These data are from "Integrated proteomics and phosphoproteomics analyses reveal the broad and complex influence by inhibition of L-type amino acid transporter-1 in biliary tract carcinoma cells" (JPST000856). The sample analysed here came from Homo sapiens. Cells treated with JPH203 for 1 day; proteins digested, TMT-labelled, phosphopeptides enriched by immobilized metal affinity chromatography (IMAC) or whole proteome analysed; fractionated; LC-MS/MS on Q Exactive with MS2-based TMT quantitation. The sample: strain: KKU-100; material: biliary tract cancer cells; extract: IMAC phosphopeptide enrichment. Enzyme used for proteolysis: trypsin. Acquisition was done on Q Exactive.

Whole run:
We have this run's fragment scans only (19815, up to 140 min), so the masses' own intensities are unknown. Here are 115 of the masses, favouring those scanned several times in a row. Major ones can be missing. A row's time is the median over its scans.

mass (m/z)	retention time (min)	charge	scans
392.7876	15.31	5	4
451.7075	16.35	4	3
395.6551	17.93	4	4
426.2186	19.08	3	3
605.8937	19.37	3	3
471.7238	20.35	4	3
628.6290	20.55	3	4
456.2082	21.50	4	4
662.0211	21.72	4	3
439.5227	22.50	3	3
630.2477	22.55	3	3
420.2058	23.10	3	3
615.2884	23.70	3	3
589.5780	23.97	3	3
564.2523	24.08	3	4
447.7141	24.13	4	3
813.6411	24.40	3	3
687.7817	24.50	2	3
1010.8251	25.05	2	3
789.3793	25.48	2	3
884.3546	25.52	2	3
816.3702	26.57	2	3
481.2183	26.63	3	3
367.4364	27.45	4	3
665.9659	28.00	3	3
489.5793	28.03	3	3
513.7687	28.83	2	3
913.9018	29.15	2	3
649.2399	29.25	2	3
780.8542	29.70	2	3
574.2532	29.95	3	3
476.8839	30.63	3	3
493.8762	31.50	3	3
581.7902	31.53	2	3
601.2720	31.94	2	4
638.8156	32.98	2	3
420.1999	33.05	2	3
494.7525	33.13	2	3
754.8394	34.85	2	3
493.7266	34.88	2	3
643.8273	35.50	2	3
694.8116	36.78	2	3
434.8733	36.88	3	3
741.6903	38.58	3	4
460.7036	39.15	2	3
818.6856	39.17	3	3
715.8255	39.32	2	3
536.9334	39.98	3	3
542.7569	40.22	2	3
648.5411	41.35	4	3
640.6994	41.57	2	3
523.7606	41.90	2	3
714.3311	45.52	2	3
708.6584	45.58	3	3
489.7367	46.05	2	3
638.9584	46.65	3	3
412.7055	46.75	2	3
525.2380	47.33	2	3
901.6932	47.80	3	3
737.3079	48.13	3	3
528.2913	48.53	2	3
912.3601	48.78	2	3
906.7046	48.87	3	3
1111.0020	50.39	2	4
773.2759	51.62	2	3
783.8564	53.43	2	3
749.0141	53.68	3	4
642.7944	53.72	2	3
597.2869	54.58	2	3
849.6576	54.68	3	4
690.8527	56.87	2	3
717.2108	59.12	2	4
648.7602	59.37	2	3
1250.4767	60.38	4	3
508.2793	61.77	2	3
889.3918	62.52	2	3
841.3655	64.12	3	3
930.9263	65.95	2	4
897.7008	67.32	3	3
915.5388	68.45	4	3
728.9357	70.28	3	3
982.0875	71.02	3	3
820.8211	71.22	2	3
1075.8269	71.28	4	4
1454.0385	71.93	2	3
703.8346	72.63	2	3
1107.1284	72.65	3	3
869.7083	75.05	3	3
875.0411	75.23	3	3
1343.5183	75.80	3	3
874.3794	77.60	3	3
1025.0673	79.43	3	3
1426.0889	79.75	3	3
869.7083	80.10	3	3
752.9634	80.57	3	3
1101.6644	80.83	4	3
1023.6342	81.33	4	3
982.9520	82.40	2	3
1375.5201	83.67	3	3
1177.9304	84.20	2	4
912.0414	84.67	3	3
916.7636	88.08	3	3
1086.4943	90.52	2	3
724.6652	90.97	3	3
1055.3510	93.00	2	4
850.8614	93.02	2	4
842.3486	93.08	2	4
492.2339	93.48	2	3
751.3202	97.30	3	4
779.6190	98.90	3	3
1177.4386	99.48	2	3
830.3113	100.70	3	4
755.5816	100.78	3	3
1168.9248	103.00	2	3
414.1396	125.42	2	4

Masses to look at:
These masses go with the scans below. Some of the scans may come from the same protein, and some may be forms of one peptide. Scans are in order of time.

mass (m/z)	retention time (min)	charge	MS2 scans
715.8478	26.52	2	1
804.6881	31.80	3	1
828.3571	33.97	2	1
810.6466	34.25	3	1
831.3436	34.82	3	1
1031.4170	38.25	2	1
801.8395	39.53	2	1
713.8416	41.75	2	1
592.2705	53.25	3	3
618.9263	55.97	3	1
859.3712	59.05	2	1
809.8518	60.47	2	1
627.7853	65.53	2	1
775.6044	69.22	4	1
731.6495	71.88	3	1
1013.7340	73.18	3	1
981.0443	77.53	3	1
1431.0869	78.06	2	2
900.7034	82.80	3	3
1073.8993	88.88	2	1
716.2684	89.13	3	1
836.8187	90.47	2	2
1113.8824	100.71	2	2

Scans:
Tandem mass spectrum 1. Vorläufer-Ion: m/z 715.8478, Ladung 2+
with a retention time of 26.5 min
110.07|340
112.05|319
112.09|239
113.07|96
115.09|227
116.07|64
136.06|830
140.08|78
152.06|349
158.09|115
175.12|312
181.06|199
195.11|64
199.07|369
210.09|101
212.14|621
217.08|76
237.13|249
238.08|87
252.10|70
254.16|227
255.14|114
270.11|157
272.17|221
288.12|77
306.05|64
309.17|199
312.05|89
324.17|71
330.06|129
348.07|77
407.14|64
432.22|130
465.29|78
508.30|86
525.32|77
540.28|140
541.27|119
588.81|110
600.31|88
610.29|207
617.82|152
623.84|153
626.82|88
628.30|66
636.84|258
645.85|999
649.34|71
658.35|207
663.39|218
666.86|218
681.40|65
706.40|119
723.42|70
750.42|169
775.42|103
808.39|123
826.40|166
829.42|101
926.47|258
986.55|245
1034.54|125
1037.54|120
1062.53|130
Peak annotations:
175.12	y1+
272.17	y2+
525.32	y4+
723.42	y6+
217.08	b2+
288.12	b3+
541.27	b5+
158.09	y1-NH3+
254.16	y2-H2O+
255.14	y2-NH3+
508.30	y4-NH3+
706.40	y6-NH3+
199.07	b2-H2O+
270.11	b3-H2O+
610.29	b6-H3PO4+
808.39	b8-H3PO4+
666.86	parent-H3PO4++
112.09	immonium R-NH3
Putative IDs: {"(ac)-SSAPRS(ph)PTPRPR": "fairly high, 95%"}
Protein: Beta-parvin (PARVB, Q9HBI1)

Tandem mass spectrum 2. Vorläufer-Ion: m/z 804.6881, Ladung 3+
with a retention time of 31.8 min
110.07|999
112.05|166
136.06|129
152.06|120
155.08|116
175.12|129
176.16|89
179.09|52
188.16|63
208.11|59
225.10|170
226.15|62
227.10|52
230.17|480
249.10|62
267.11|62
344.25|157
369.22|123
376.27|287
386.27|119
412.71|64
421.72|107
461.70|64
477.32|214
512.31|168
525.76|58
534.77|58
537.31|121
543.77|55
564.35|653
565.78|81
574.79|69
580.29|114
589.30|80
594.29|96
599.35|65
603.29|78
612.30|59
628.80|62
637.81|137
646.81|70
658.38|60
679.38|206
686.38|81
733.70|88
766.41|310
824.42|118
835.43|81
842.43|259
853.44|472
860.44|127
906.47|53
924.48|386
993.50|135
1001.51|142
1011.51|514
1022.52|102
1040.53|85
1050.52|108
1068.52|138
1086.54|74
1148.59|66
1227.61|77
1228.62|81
Peak annotations:
376.27	y1+
477.32	y2+
564.35	y3+
679.38	y4+
766.41	y5+
853.44	y6+
924.48	y7+
386.27	b1+
835.43	y6-H2O+
906.47	y7-H2O+
993.50	y8-H3PO4+
565.78	y9-H3PO4++
512.31	b3-H2O+
599.35	b4-H2O+
686.38	b5-H2O+
860.44	b7-H3PO4+
1086.54	b9-H3PO4+
543.77	b9-H3PO4++
612.30	b10-H3PO4++
227.10	PE internal
249.10	EH-H2O internal
267.11	EH internal
110.07	immonium H
230.17	tag ion
Putative IDs: {"(tmt)-RGSSSSS(ph)PEHS(ph)ASSDSTK(tmt)": "very low, 30%", "(tmt)-RGS(ph)SSSSPEHS(ph)ASSDSTK(tmt)": "very low, 20%", "(tmt)-RGSSS(ph)SSPEHS(ph)ASSDSTK(tmt)": "very low, 10%", "(tmt)-RGSS(ph)SSSPEHS(ph)ASSDSTK(tmt)": "very low, 10%"}
These differ only in where the modification sits.
Protein: Ubiquitin carboxyl-terminal hydrolase 36 (USP36, Q9P275), if the peptide is right

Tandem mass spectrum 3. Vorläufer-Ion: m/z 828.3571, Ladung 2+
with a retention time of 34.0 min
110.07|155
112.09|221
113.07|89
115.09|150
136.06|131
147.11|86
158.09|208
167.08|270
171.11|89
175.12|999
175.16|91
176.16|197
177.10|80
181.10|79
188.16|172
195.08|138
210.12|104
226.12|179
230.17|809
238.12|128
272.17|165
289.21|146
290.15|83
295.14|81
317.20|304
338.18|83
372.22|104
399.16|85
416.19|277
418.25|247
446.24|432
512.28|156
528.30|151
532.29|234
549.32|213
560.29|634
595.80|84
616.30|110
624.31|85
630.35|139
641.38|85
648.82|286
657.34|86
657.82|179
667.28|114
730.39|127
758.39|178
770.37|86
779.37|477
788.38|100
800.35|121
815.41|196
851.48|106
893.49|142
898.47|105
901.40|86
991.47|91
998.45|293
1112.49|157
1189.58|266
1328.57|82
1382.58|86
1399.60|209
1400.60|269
Peak annotations:
175.12	y1+
290.15	y2+
317.20	b1+
446.24	b2+
560.29	b3+
657.34	b4+
758.39	b5+
815.41	b6+
158.09	y1-NH3+
416.19	y4-H3PO4+
800.35	y8-H3PO4+
901.40	y9-H3PO4+
998.45	y10-H3PO4+
1112.49	y11-H3PO4+
289.21	a1+
418.25	a2+
532.29	a3+
730.39	a5+
779.37	parent-H3PO4++
112.09	immonium R-NH3
230.17	tag ion
Putative IDs: {"(tmt)-SENPTGPTEGS(ph)DR": "fairly high, 95%", "(tmt)-SENPTGPT(ph)EGSDR": "very low, 5%"}
These differ only in where the modification sits.
Protein: Lysophosphatidic acid receptor 1 (LPAR1, Q92633)

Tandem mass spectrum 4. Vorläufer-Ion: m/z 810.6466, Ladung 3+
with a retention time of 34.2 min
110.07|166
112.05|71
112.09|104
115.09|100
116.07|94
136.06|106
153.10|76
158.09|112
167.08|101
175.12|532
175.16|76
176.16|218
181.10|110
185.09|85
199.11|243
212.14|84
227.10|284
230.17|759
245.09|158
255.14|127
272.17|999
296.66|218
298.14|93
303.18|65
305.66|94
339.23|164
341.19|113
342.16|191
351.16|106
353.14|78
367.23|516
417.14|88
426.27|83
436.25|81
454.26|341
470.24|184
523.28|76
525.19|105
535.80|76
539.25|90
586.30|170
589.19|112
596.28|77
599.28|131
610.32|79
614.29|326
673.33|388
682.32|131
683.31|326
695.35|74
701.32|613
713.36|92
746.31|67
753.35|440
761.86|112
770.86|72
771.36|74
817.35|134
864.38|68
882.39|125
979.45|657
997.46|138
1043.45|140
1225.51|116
Peak annotations:
175.12	y1+
272.17	y2+
367.23	b1+
454.26	b2+
614.29	b3+
701.32	b4+
351.16	b4++
158.09	y1-NH3+
255.14	y2-NH3+
341.19	y3-H3PO4+
470.24	y4-H3PO4+
599.28	y5-H3PO4+
746.31	y6-H3PO4+
817.35	y7-H3PO4+
1043.45	y9-H3PO4+
436.25	b2-H2O+
596.28	b3-H2O+
683.31	b4-H2O+
342.16	b4-H2O++
1225.51	b10-CH4SO+
339.23	a1+
426.27	a2+
586.30	a3+
673.33	a4+
167.08	SP-H2O internal
185.09	SP internal
199.11	PE-CO internal
227.10	PE internal
245.09	PM(ox) internal
298.14	PEA internal
417.14	PM(ox)GD internal
589.19	PM(ox)GDGD internal
110.07	immonium H
112.09	immonium R-NH3
230.17	tag ion
Putative IDs: {"(tmt)-HSC(cam)SPM(ox)GDGDPEAM(ox)EES(ph)PR": "high, 99%"}
Protein: Ubiquitin carboxyl-terminal hydrolase 36 (USP36, Q9P275)

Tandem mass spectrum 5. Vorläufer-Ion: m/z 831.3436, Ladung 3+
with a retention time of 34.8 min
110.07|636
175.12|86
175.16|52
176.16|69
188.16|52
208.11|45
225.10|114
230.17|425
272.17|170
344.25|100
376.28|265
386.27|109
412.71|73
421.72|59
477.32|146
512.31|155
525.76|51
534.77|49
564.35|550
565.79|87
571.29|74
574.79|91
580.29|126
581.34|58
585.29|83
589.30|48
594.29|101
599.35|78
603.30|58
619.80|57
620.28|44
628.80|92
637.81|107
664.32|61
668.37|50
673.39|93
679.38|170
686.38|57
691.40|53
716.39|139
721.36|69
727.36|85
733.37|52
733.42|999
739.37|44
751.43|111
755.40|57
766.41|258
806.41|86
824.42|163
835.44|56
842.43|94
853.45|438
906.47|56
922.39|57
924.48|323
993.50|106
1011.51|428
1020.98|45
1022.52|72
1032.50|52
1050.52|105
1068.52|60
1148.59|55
Peak annotations:
376.28	y1+
477.32	y2+
564.35	y3+
679.38	y4+
766.41	y5+
853.45	y6+
924.48	y7+
1011.51	y8+
574.79	y9++
386.27	b1+
835.44	y6-H2O+
906.47	y7-H2O+
993.50	y8-H2O+
565.79	y9-H2O++
512.31	b3-H3PO4+
599.35	b4-H3PO4+
686.38	b5-H3PO4+
225.10	HS internal
110.07	immonium H
230.17	tag ion
Putative IDs: {"(tmt)-RGS(ph)SSS(ph)S(ph)PEHSASSDSTK(tmt)": "low, 40%", "(tmt)-RGSSS(ph)S(ph)S(ph)PEHSASSDSTK(tmt)": "very low, 25%", "(tmt)-RGSS(ph)SS(ph)S(ph)PEHSASSDSTK(tmt)": "very low, 20%"}
These differ only in where the modification sits.
Protein: Ubiquitin carboxyl-terminal hydrolase 36 (USP36, Q9P275)

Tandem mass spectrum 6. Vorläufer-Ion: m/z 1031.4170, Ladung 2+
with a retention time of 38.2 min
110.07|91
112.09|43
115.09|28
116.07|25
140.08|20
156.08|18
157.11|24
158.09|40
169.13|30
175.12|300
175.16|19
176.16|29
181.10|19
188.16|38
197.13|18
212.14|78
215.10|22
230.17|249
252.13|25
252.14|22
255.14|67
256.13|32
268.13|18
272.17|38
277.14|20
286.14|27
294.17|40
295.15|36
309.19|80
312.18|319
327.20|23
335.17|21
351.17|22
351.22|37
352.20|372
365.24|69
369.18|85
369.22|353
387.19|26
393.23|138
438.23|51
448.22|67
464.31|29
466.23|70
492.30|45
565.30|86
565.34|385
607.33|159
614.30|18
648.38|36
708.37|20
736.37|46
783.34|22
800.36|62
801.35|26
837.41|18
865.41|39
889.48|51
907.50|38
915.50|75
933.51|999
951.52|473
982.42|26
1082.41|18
Peak annotations:
175.12	y1+
312.18	y2+
614.30	y5+
800.36	y7+
393.23	b1+
492.30	b2+
607.33	b3+
736.37	b4+
865.41	b5+
157.11	y1-H2O+
158.09	y1-NH3+
294.17	y2-H2O+
295.15	y2-NH3+
783.34	y7-NH3+
365.24	a1+
464.31	a2+
708.37	a4+
837.41	a5+
110.07	immonium H
112.09	immonium R-NH3
230.17	tag ion
Putative IDs: {"(tmt)-YVDEENS(ph)DGETSNHR picked at isotope +1": "medium, 80%"}
Protein: Protein KRI1 homolog (KRI1, Q8N9T8), if the peptide is right

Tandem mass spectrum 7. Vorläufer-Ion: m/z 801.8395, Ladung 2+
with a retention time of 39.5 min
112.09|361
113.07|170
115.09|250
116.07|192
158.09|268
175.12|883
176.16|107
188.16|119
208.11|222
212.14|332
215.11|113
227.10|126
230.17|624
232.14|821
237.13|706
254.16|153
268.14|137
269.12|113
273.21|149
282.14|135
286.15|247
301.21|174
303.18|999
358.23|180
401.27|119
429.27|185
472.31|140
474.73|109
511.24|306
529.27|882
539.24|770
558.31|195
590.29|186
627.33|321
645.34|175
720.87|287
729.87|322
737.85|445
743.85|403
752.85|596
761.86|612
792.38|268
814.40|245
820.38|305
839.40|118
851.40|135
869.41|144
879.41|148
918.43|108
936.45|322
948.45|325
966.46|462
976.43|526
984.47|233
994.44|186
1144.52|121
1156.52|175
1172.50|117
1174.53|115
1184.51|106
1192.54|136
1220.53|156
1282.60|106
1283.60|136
Peak annotations:
175.12	y1+
301.21	b1+
429.27	b2+
558.31	b3+
645.34	b4+
792.38	b5+
158.09	y1-NH3+
627.33	b4-H2O+
273.21	a1+
401.27	a2+
112.09	immonium R-NH3
230.17	tag ion
Putative IDs: {"(tmt)-AQESM(ox)C(cam)TEDMR": "low, 55%"}
Protein: Tudor domain-containing protein 6 (TDRD6, O60522), if the peptide is right

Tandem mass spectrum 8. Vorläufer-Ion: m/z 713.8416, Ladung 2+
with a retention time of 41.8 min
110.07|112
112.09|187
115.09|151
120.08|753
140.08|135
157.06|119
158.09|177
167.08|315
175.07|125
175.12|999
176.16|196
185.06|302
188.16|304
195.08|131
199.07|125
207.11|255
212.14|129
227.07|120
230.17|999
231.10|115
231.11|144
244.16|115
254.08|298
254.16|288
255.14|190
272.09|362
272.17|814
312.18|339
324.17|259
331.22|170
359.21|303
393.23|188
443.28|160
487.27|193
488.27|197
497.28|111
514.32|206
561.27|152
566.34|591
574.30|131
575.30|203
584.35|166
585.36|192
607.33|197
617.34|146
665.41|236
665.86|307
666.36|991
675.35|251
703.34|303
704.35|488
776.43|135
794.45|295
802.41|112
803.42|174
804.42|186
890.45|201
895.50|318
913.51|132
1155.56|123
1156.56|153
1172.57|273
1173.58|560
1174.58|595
Peak annotations:
175.12	y1+
272.17	y2+
359.21	b1+
487.27	b2+
574.30	b3+
703.34	b4+
802.41	b5+
158.09	y1-NH3+
254.16	y2-H2O+
255.14	y2-NH3+
331.22	a1+
675.35	a4+
112.09	immonium R-NH3
230.17	tag ion
Putative IDs: {"(tmt)-EQSEVSVS(ph)PR": "fairly high, 85%", "(tmt)-EQSEVS(ph)VSPR": "very low, 15%"}
These differ only in where the modification sits.
Protein: Arginine/serine-rich coiled-coil protein 2 (RSRC2, Q7L4I2)

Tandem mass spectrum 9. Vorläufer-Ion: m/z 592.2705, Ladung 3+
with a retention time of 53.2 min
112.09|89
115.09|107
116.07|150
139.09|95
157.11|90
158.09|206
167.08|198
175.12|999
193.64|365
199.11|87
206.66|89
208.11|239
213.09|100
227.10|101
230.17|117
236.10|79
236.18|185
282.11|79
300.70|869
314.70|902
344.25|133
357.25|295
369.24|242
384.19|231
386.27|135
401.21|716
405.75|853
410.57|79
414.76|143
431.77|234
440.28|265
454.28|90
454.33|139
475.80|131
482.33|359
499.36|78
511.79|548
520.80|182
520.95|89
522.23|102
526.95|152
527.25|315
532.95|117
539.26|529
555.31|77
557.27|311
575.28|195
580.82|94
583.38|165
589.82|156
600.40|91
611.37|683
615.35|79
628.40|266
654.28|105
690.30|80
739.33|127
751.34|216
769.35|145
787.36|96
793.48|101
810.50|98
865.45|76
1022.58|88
Peak annotations:
175.12	y1+
401.21	y3+
386.27	b1+
193.64	b1++
499.36	b2+
628.40	b3+
314.70	b3++
157.11	y1-H2O+
158.09	y1-NH3+
384.19	y3-NH3+
557.27	y5-H3PO4+
769.35	y7-H3PO4+
482.33	b2-NH3+
611.37	b3-NH3+
810.50	b5-H3PO4+
405.75	b5-H3PO4++
454.28	b6-H3PO4++
1022.58	b7-H3PO4+
511.79	b7-H3PO4++
555.31	b8-H3PO4++
600.40	a3+
199.11	PE-CO internal
213.09	PD internal
227.10	PE internal
112.09	immonium R-NH3
230.17	tag ion
Putative IDs: {"(tmt)-RLEIS(ph)PDSS(ph)PER": "fairly high, 95%"}
Protein: Plakophilin-2 (PKP2, Q99959)

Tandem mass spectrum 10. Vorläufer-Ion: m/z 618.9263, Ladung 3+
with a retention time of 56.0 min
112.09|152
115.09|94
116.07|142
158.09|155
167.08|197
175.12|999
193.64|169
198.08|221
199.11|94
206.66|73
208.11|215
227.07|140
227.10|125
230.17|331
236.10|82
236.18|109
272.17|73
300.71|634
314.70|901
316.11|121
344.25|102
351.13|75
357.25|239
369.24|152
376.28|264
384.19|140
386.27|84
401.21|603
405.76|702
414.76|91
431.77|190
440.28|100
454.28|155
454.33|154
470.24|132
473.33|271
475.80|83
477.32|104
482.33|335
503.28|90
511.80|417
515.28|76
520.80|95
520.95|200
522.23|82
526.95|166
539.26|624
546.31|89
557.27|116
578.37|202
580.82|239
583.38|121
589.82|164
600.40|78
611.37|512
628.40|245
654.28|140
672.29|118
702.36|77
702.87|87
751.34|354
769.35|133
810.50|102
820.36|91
Compared with scan 9, the neutral mass is about 79.97 Da heavier. The peaks in common include scan 9's b1+, b1++, b3+, b3++, y1+ and y3+.
Peak annotations:
175.12	y1+
401.21	y3+
386.27	b1+
193.64	b1++
628.40	b3+
314.70	b3++
158.09	y1-NH3+
384.19	y3-NH3+
470.24	y4-H3PO4+
482.33	b2-NH3+
611.37	b3-NH3+
810.50	b5-H3PO4+
405.76	b5-H3PO4++
454.28	b6-H3PO4++
511.80	b7-H3PO4++
600.40	a3+
199.11	PE-CO internal
227.10	PE internal
112.09	immonium R-NH3
230.17	tag ion
Putative IDs: {"(tmt)-RLEIS(ph)PDS(ph)S(ph)PER": "fairly high, 90%"}
Protein: Plakophilin-2 (PKP2, Q99959)

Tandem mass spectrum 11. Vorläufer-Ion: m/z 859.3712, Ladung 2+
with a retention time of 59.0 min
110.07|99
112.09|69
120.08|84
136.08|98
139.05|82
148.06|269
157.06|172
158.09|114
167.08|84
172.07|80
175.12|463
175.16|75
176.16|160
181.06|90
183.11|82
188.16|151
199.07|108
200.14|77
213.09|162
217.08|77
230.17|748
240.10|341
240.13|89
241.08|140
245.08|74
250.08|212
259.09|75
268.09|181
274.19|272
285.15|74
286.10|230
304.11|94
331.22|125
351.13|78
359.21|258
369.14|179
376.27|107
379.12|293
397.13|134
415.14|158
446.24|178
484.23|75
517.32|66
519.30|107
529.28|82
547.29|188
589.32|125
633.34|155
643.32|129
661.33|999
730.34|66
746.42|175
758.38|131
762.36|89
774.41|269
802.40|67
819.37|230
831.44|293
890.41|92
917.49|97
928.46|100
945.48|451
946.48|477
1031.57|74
Peak annotations:
148.06	y1+
359.21	b1+
446.24	b2+
547.29	b3+
661.33	b4+
774.41	b5+
831.44	b6+
945.48	b7+
217.08	y2-H3PO4+
304.11	y3-H3PO4+
529.28	b3-H2O+
643.32	b4-H2O+
928.46	b7-NH3+
331.22	a1+
519.30	a3+
633.34	a4+
746.42	a5+
917.49	a7+
285.15	NLG internal
230.17	tag ion
946.48	b7+ isotope
Putative IDs: {"(tmt)-ESTNLGNLEESS(ph)E": "fairly high, 85%", "(tmt)-ESTNLGNLEES(ph)SE": "very low, 10%"}
These differ only in where the modification sits.
Protein: Rab proteins geranylgeranyltransferase component A 1 (CHM, P24386)

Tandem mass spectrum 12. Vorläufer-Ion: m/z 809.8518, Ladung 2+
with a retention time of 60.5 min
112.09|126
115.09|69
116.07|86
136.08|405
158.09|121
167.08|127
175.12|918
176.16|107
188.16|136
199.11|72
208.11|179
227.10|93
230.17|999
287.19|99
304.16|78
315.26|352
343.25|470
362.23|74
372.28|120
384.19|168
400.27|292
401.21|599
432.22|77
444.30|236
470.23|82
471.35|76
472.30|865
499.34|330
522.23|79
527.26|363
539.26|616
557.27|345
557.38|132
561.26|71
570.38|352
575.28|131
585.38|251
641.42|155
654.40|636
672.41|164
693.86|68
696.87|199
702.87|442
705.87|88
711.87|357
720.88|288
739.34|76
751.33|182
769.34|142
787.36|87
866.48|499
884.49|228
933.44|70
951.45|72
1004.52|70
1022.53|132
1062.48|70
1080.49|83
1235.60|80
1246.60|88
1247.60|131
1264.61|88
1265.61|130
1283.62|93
Against scan 9, this peptide measures about 156.10 Da lighter. Recurring here: scan 9's y1+ and y3+. Shifted by that mass: that scan's b2+ to 343.25 (b1+ here), b3+ to 472.30 (b2+ here).
Peak annotations:
175.12	y1+
304.16	y2+
401.21	y3+
343.25	b1+
472.30	b2+
585.38	b3+
158.09	y1-NH3+
384.19	y3-NH3+
470.23	y4-H3PO4+
557.27	y5-H3PO4+
769.34	y7-H3PO4+
654.40	b4-H3PO4+
866.48	b6-H3PO4+
315.26	a1+
444.30	a2+
557.38	a3+
199.11	PE-CO internal
227.10	PE internal
112.09	immonium R-NH3
230.17	tag ion
Putative IDs: {"(tmt)-LEIS(ph)PDSS(ph)PER": "fairly high, 95%"}
Protein: Plakophilin-2 (PKP2, Q99959)

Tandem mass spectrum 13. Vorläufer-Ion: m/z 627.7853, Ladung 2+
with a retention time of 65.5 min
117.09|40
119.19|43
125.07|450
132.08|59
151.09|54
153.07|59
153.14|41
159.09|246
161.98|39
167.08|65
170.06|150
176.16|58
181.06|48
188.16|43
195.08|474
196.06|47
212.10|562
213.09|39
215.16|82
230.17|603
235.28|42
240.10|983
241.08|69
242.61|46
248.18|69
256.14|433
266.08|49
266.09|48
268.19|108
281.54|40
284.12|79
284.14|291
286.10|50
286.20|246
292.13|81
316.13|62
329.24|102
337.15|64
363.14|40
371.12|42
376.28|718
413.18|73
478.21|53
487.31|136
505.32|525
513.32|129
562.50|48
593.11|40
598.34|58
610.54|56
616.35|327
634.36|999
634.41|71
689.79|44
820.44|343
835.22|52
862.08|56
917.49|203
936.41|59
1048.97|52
Peak annotations:
376.28	y1+
505.32	y2+
634.36	y3+
820.44	y4+
917.49	y5+
487.31	y2-H2O+
616.35	y3-H2O+
240.10	b2-H3PO4+
337.15	b3-H3PO4+
212.10	NP internal
256.14	PW-CO internal
284.14	PW internal
316.13	WE internal
413.18	PWE internal
159.09	immonium W
230.17	tag ion
Putative IDs: {"(ac)-T(ph)NPWEEK(tmt)": "high, 99%"}
Protein: Ankyrin repeat domain-containing protein 50 (ANKRD50, Q9ULJ7)

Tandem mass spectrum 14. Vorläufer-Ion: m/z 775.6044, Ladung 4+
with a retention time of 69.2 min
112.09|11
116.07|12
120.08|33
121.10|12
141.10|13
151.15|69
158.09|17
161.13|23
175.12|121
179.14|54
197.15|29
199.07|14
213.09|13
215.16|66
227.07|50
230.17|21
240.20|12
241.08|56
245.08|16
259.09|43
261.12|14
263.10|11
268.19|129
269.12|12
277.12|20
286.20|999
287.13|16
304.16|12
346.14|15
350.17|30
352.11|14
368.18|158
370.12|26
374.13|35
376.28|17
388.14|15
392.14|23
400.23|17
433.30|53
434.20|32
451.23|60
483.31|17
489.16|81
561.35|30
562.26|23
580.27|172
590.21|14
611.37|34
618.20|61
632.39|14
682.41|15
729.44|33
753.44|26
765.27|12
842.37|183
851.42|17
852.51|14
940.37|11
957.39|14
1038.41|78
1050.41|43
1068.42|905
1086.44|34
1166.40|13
Peak annotations:
376.28	y1+
433.30	y2+
561.35	y3+
632.39	y4+
729.44	y5+
851.42	b6+
483.31	b3-H3PO4+
611.37	b4-H3PO4+
682.41	b5-H3PO4+
753.44	b6-H3PO4+
852.51	b7-H3PO4+
230.17	tag ion
Putative IDs: {"(tmt)-ALS(ph)QAAVEEEEEEEEEEEPAQGK(tmt) picked at isotope +1": "fairly high, 90%"}
Protein: RRP12-like protein (RRP12, Q5JTH9)

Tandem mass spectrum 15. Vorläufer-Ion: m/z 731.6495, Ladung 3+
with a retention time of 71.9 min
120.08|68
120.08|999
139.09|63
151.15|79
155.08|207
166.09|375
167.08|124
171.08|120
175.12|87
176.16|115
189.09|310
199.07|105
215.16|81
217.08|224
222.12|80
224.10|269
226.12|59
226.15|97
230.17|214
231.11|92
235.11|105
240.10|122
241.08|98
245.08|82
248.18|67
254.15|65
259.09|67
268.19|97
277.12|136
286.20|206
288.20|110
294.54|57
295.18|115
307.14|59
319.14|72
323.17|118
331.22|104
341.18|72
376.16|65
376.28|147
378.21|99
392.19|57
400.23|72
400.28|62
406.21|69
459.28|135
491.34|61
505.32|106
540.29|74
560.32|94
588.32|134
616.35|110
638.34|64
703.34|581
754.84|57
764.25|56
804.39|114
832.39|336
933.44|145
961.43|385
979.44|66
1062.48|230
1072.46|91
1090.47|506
Peak annotations:
166.09	y1+
331.22	b1+
459.28	b2+
588.32	b3+
703.34	b4+
832.39	b5+
961.43	b6+
1090.47	b7+
277.12	y2-H2O+
1072.46	b7-H2O+
560.32	a3+
804.39	a5+
933.44	a6+
1062.48	a7+
155.08	PG internal
171.08	ST-H2O internal
189.09	ST internal
199.07	SE-H2O internal
217.08	SE internal
241.08	EE-H2O internal
245.08	ED internal
254.15	PGV internal
259.09	EE internal
341.18	PGVS internal
120.08	immonium F
230.17	tag ion
Putative IDs: {"(tmt)-TQEDEEEISTS(ph)PGVSEF": "medium, 65%", "(tmt)-TQEDEEEIS(ph)TSPGVSEF": "very low, 15%", "(tmt)-TQEDEEEIST(ph)SPGVSEF": "very low, 10%", "(tmt)-TQEDEEEISTSPGVS(ph)EF": "very low, 5%"}
These differ only in where the modification sits.
Protein: Synapse-associated protein 1 (SYAP1, Q96A49)

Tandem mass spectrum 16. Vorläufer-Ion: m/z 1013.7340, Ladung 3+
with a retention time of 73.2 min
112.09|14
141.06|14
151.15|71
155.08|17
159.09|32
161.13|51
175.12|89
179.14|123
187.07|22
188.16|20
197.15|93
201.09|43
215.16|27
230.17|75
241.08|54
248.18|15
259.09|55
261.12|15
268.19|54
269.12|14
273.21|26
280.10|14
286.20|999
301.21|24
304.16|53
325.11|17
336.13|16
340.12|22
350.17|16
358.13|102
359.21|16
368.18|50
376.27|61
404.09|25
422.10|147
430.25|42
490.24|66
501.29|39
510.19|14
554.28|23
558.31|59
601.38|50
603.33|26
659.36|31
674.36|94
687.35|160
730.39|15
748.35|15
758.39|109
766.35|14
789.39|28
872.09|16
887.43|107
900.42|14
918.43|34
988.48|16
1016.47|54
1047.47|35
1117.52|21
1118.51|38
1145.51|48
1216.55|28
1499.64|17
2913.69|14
Peak annotations:
175.12	y1+
304.16	y2+
490.24	y3+
603.33	y4+
674.36	y5+
789.39	y6+
918.43	y7+
1047.47	y8+
1118.51	y9+
301.21	b1+
430.25	b2+
501.29	b3+
558.31	b4+
687.35	b5+
758.39	b6+
887.43	b7+
1016.47	b8+
1145.51	b9+
1216.55	b10+
900.42	y7-H2O+
273.21	a1+
659.36	a5+
730.39	a6+
988.48	a8+
1117.52	a9+
112.09	immonium R-NH3
159.09	immonium W
230.17	tag ion
Putative IDs: {"(tmt)-AEAGEAEEEAGAGS(ph)GS(ph)EAEEDALWER": "high, 99%"}
Protein: Caspase recruitment domain-containing protein 10 (CARD10, Q9BWT7)

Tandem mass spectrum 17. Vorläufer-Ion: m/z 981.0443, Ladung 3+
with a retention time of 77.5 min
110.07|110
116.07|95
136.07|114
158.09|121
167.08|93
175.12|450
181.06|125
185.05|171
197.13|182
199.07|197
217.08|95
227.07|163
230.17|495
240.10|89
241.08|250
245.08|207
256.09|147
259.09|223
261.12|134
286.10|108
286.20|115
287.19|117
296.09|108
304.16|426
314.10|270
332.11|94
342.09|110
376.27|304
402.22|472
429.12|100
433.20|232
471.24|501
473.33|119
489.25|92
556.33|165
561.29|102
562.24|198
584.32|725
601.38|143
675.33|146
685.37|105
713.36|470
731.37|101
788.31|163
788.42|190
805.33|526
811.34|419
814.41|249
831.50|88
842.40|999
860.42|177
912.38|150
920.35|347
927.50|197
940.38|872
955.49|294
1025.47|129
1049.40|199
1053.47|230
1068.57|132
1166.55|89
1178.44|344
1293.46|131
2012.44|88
Peak annotations:
175.12	y1+
304.16	y2+
433.20	y3+
562.24	y4+
805.33	y6+
920.35	y7+
1049.40	y8+
1178.44	y9+
1293.46	y10+
287.19	b1+
402.22	b2+
811.34	b5+
940.38	b6+
1053.47	b7+
1166.55	b8+
158.09	y1-NH3+
788.31	y6-NH3+
471.24	b3-H3PO4+
584.32	b4-H3PO4+
713.36	b5-H3PO4+
842.40	b6-H3PO4+
955.49	b7-H3PO4+
1068.57	b8-H3PO4+
912.38	a6+
1025.47	a7+
217.08	ED-CO internal
227.07	ED-H2O internal
241.08	EE-H2O internal
245.08	ED internal
259.09	EE internal
230.17	tag ion
Putative IDs: {"(tmt)-GDS(ph)IEEILADS(ph)EDEEDNEEEER": "high, 99%"}
Protein: RRP12-like protein (RRP12, Q5JTH9)

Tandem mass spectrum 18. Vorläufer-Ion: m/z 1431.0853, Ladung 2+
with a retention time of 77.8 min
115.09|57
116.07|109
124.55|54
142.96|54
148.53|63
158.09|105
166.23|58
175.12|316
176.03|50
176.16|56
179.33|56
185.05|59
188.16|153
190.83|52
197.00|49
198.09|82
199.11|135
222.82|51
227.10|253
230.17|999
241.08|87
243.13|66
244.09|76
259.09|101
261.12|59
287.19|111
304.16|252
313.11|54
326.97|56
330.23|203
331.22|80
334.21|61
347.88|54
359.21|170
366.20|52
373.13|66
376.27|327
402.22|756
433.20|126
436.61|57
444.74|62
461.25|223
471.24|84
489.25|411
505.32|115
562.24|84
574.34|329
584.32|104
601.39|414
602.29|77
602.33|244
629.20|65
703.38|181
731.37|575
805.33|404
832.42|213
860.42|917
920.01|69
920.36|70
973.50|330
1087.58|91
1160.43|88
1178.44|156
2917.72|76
Against scan 17, the neutral mass is about 79.96 Da lighter. Shared peaks include that scan's b2+, y1+, y2+, y3+, y4+, y6+, y7+ and y9+. Moved by the same mass: that scan's b5+ to 731.37, b6+ to 860.42, b7+ to 973.50.
Peak annotations:
175.12	y1+
304.16	y2+
433.20	y3+
562.24	y4+
805.33	y6+
920.36	y7+
1178.44	y9+
287.19	b1+
402.22	b2+
489.25	b3+
602.33	b4+
731.37	b5+
860.42	b6+
973.50	b7+
158.09	y1-NH3+
1160.43	y9-H2O+
471.24	b3-H2O+
584.32	b4-H2O+
461.25	a3+
574.34	a4+
703.38	a5+
832.42	a6+
241.08	EE-H2O internal
243.13	IE internal
244.09	NE internal
259.09	EE internal
373.13	NEE internal
230.17	tag ion
Putative IDs: {"(tmt)-GDSIEEILADS(ph)EDEEDNEEEER": "high, 99%"}
Protein: RRP12-like protein (RRP12, Q5JTH9)

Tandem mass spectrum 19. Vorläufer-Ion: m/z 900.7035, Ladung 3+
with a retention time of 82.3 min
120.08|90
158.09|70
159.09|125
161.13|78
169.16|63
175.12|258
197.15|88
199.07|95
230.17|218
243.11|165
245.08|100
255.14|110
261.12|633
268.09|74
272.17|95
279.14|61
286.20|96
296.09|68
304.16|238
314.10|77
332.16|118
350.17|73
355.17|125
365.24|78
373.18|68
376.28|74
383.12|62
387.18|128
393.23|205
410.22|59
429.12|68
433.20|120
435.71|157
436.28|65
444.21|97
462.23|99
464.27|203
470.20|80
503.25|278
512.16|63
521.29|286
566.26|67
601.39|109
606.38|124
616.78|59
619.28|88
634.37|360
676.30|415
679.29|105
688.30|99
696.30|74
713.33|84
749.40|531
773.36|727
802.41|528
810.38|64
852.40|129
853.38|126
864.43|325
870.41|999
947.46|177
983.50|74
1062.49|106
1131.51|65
Peak annotations: none
Putative IDs: not identified

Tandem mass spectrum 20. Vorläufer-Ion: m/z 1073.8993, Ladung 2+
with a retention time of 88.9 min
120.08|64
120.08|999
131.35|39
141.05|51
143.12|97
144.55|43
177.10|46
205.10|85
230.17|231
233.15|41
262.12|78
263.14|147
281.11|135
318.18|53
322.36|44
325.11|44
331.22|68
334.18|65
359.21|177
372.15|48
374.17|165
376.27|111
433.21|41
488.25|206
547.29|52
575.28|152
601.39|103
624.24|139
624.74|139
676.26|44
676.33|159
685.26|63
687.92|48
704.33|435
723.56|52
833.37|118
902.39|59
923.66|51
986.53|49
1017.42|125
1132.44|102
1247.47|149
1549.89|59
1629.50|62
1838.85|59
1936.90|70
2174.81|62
Peak annotations:
281.11	y2+
359.21	b1+
488.25	b2+
575.28	b3+
704.33	b4+
833.37	b5+
433.21	y4-H2O+
902.39	b6-H3PO4+
1017.42	b7-H3PO4+
1132.44	b8-H3PO4+
1247.47	b9-H3PO4+
331.22	a1+
547.29	a3+
676.33	a4+
177.10	GF-CO internal
205.10	GF internal
262.12	GFG internal
318.18	FGL internal
120.08	immonium F
230.17	tag ion
Putative IDs: {"(tmt)-EESEES(ph)DDDM(ox)GFGLFD": "high, 99%"}
Protein: Large ribosomal subunit protein P2 (RPLP2, P05387) (or a close relative)

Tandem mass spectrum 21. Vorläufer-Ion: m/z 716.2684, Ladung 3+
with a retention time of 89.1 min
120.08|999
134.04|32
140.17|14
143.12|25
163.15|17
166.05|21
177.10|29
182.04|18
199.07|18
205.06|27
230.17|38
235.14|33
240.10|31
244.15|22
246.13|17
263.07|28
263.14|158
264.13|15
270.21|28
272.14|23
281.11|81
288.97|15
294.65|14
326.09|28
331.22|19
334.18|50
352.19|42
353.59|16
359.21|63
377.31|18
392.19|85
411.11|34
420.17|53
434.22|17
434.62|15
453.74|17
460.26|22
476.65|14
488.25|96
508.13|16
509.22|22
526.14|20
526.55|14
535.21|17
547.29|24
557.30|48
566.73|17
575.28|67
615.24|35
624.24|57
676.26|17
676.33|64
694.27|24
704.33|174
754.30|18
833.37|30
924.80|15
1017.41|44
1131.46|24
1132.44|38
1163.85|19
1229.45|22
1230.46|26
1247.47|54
The same neutral mass as scan 20, in a different charge state and at about the same time. Shared peaks include that scan's b1+, b2+, b3+, b4+, b5+ and y2+.
Peak annotations:
134.04	y1+
281.11	y2+
359.21	b1+
488.25	b2+
575.28	b3+
704.33	b4+
833.37	b5+
1017.41	b7-H3PO4+
1132.44	b8-H3PO4+
1247.47	b9-H3PO4+
331.22	a1+
460.26	a2+
547.29	a3+
676.33	a4+
205.06	M(ox)G internal
263.07	DM(ox) internal
120.08	immonium F
230.17	tag ion
Putative IDs: {"(tmt)-EESEES(ph)DDDM(ox)GFGLFD": "high, 99%"}
Protein: Large ribosomal subunit protein P2 (RPLP2, P05387) (or a close relative)

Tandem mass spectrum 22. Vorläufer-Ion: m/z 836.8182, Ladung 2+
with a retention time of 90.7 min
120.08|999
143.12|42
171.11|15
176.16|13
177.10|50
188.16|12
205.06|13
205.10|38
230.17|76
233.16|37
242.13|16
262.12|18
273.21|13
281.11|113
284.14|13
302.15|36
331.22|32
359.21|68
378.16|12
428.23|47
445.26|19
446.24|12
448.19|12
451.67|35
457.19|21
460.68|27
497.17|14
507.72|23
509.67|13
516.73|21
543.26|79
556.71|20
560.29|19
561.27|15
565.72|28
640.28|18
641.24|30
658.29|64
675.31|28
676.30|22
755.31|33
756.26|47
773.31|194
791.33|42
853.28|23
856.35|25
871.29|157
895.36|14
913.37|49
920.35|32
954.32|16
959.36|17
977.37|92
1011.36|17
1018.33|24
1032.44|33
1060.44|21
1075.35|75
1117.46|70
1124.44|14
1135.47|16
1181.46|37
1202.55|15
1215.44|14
Peak annotations:
281.11	y2+
359.21	b1+
641.24	b3+
756.26	b4+
871.29	b5+
1018.33	b6+
1075.35	b7+
428.23	b2-H3PO4+
543.26	b3-H3PO4+
658.29	b4-H3PO4+
773.31	b5-H3PO4+
853.28	b5-H2O+
920.35	b6-H3PO4+
954.32	b6-CH4SO+
977.37	b7-H3PO4+
1011.36	b7-CH4SO+
1124.44	b8-H3PO4+
1181.46	b9-H3PO4+
1215.44	b9-CH4SO+
331.22	a1+
143.12	GL-CO internal
171.11	GL internal
177.10	GF-CO internal
205.06	M(ox)G internal
205.10	GF internal
262.12	GFG internal
120.08	immonium F
230.17	tag ion
Putative IDs: {"(tmt)-ES(ph)DDDM(ox)GFGLFD": "high, 99%"}
Protein: Large ribosomal subunit protein P2 (RPLP2, P05387) (or a close relative)

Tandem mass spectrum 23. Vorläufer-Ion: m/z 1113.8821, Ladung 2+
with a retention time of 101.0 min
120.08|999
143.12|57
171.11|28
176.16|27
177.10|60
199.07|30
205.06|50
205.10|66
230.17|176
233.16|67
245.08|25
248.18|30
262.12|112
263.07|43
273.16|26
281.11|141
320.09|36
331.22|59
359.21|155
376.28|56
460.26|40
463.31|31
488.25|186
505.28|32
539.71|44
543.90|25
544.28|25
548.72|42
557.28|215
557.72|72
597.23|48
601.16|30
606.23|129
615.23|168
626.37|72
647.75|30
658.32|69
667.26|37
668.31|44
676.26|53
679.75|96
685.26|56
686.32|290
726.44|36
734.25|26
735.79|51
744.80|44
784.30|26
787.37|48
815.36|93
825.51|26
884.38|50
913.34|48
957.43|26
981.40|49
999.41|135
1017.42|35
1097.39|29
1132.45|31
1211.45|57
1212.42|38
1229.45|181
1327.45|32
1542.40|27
Against scan 20, this peptide measures about 79.97 Da heavier. Recurring here: that scan's b1+, b2+ and y2+. Shifted by that mass: scan 20's b4+ to 784.30, b5+ to 913.34.
Peak annotations:
281.11	y2+
359.21	b1+
488.25	b2+
784.30	b4+
913.34	b5+
557.28	b3-H3PO4+
686.32	b4-H3PO4+
815.36	b5-H3PO4+
1097.39	b7-H3PO4+
1212.42	b8-H3PO4+
1327.45	b9-H3PO4+
331.22	a1+
460.26	a2+
143.12	GL-CO internal
171.11	GL internal
177.10	GF-CO internal
205.06	M(ox)G internal
205.10	GF internal
262.12	GFG internal
263.07	DM(ox) internal
320.09	DM(ox)G internal
120.08	immonium F
230.17	tag ion
Putative IDs: {"(tmt)-EES(ph)EES(ph)DDDM(ox)GFGLFD": "high, 99%"}
Protein: Large ribosomal subunit protein P2 (RPLP2, P05387) (or a close relative)

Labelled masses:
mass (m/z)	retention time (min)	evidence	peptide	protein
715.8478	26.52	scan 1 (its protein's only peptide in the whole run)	(ac)-SSAPRS(ph)PTPRPR	PARVB (rests on one peptide)
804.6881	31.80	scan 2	(tmt)-RGSSSSS(ph)PEHS(ph)ASSDSTK(tmt) (only a guess)	USP36, if the peptide is right
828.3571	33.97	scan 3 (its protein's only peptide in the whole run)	(tmt)-SENPTGPTEGS(ph)DR (site uncertain)	LPAR1 (rests on one peptide)
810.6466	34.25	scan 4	(tmt)-HSC(cam)SPM(ox)GDGDPEAM(ox)EES(ph)PR	USP36
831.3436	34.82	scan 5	(tmt)-RGS(ph)SSS(ph)S(ph)PEHSASSDSTK(tmt) (site uncertain)	USP36
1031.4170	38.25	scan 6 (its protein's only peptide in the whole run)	(tmt)-YVDEENS(ph)DGETSNHR picked at isotope +1 (uncertain)	KRI1, if the peptide is right (rests on one peptide)
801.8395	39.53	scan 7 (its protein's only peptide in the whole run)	(tmt)-AQESM(ox)C(cam)TEDMR (uncertain)	TDRD6, if the peptide is right (rests on one peptide)
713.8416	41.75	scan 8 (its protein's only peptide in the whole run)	(tmt)-EQSEVSVS(ph)PR (site uncertain)	RSRC2 (rests on one peptide)
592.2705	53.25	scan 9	(tmt)-RLEIS(ph)PDSS(ph)PER	PKP2
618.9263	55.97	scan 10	(tmt)-RLEIS(ph)PDS(ph)S(ph)PER	PKP2
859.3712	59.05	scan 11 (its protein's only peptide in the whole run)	(tmt)-ESTNLGNLEESS(ph)E (site uncertain)	CHM (rests on one peptide)
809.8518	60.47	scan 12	(tmt)-LEIS(ph)PDSS(ph)PER	PKP2
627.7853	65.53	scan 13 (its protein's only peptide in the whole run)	(ac)-T(ph)NPWEEK(tmt)	ANKRD50 (rests on one peptide)
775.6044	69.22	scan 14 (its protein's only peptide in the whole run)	(tmt)-ALS(ph)QAAVEEEEEEEEEEEPAQGK(tmt) picked at isotope +1	RRP12 (rests on one peptide)
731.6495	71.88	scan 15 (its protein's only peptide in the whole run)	(tmt)-TQEDEEEISTS(ph)PGVSEF (site uncertain)	SYAP1 (rests on one peptide)
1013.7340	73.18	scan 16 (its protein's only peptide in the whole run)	(tmt)-AEAGEAEEEAGAGS(ph)GS(ph)EAEEDALWER	CARD10 (rests on one peptide)
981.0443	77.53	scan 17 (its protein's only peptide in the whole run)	(tmt)-GDS(ph)IEEILADS(ph)EDEEDNEEEER	RRP12 (rests on one peptide)
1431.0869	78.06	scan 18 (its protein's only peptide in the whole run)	(tmt)-GDSIEEILADS(ph)EDEEDNEEEER	RRP12 (rests on one peptide)
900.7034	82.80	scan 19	unknown	-
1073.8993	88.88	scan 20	(tmt)-EESEES(ph)DDDM(ox)GFGLFD	RPLP2 (or a close relative)
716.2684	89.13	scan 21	(tmt)-EESEES(ph)DDDM(ox)GFGLFD	RPLP2 (or a close relative)
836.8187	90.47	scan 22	(tmt)-ES(ph)DDDM(ox)GFGLFD	RPLP2 (or a close relative)
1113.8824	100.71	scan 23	(tmt)-EES(ph)EES(ph)DDDM(ox)GFGLFD	RPLP2 (or a close relative)

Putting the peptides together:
- Scans 4 and 5: 2 peptides of Ubiquitin carboxyl-terminal hydrolase 36 (USP36, Q9P275). These scans cover residues 608-625 and 936-954 of its 1123 residues. Scan 2 may belong here too.
- Scans 9, 10 and 12: 2 peptides of Plakophilin-2 (PKP2, Q99959). These scans cover residues 147-158 of its 881 residues.
- Scans 14, 17 and 18: 2 peptides of RRP12-like protein (RRP12, Q5JTH9). These scans cover residues 1047-1091 of its 1297 residues.
- Scans 20, 21, 22 and 23: 2 peptides of Large ribosomal subunit protein P2 (RPLP2, P05387). These scans cover residues 100-115 of its 115 residues. Each could also come from a close relative.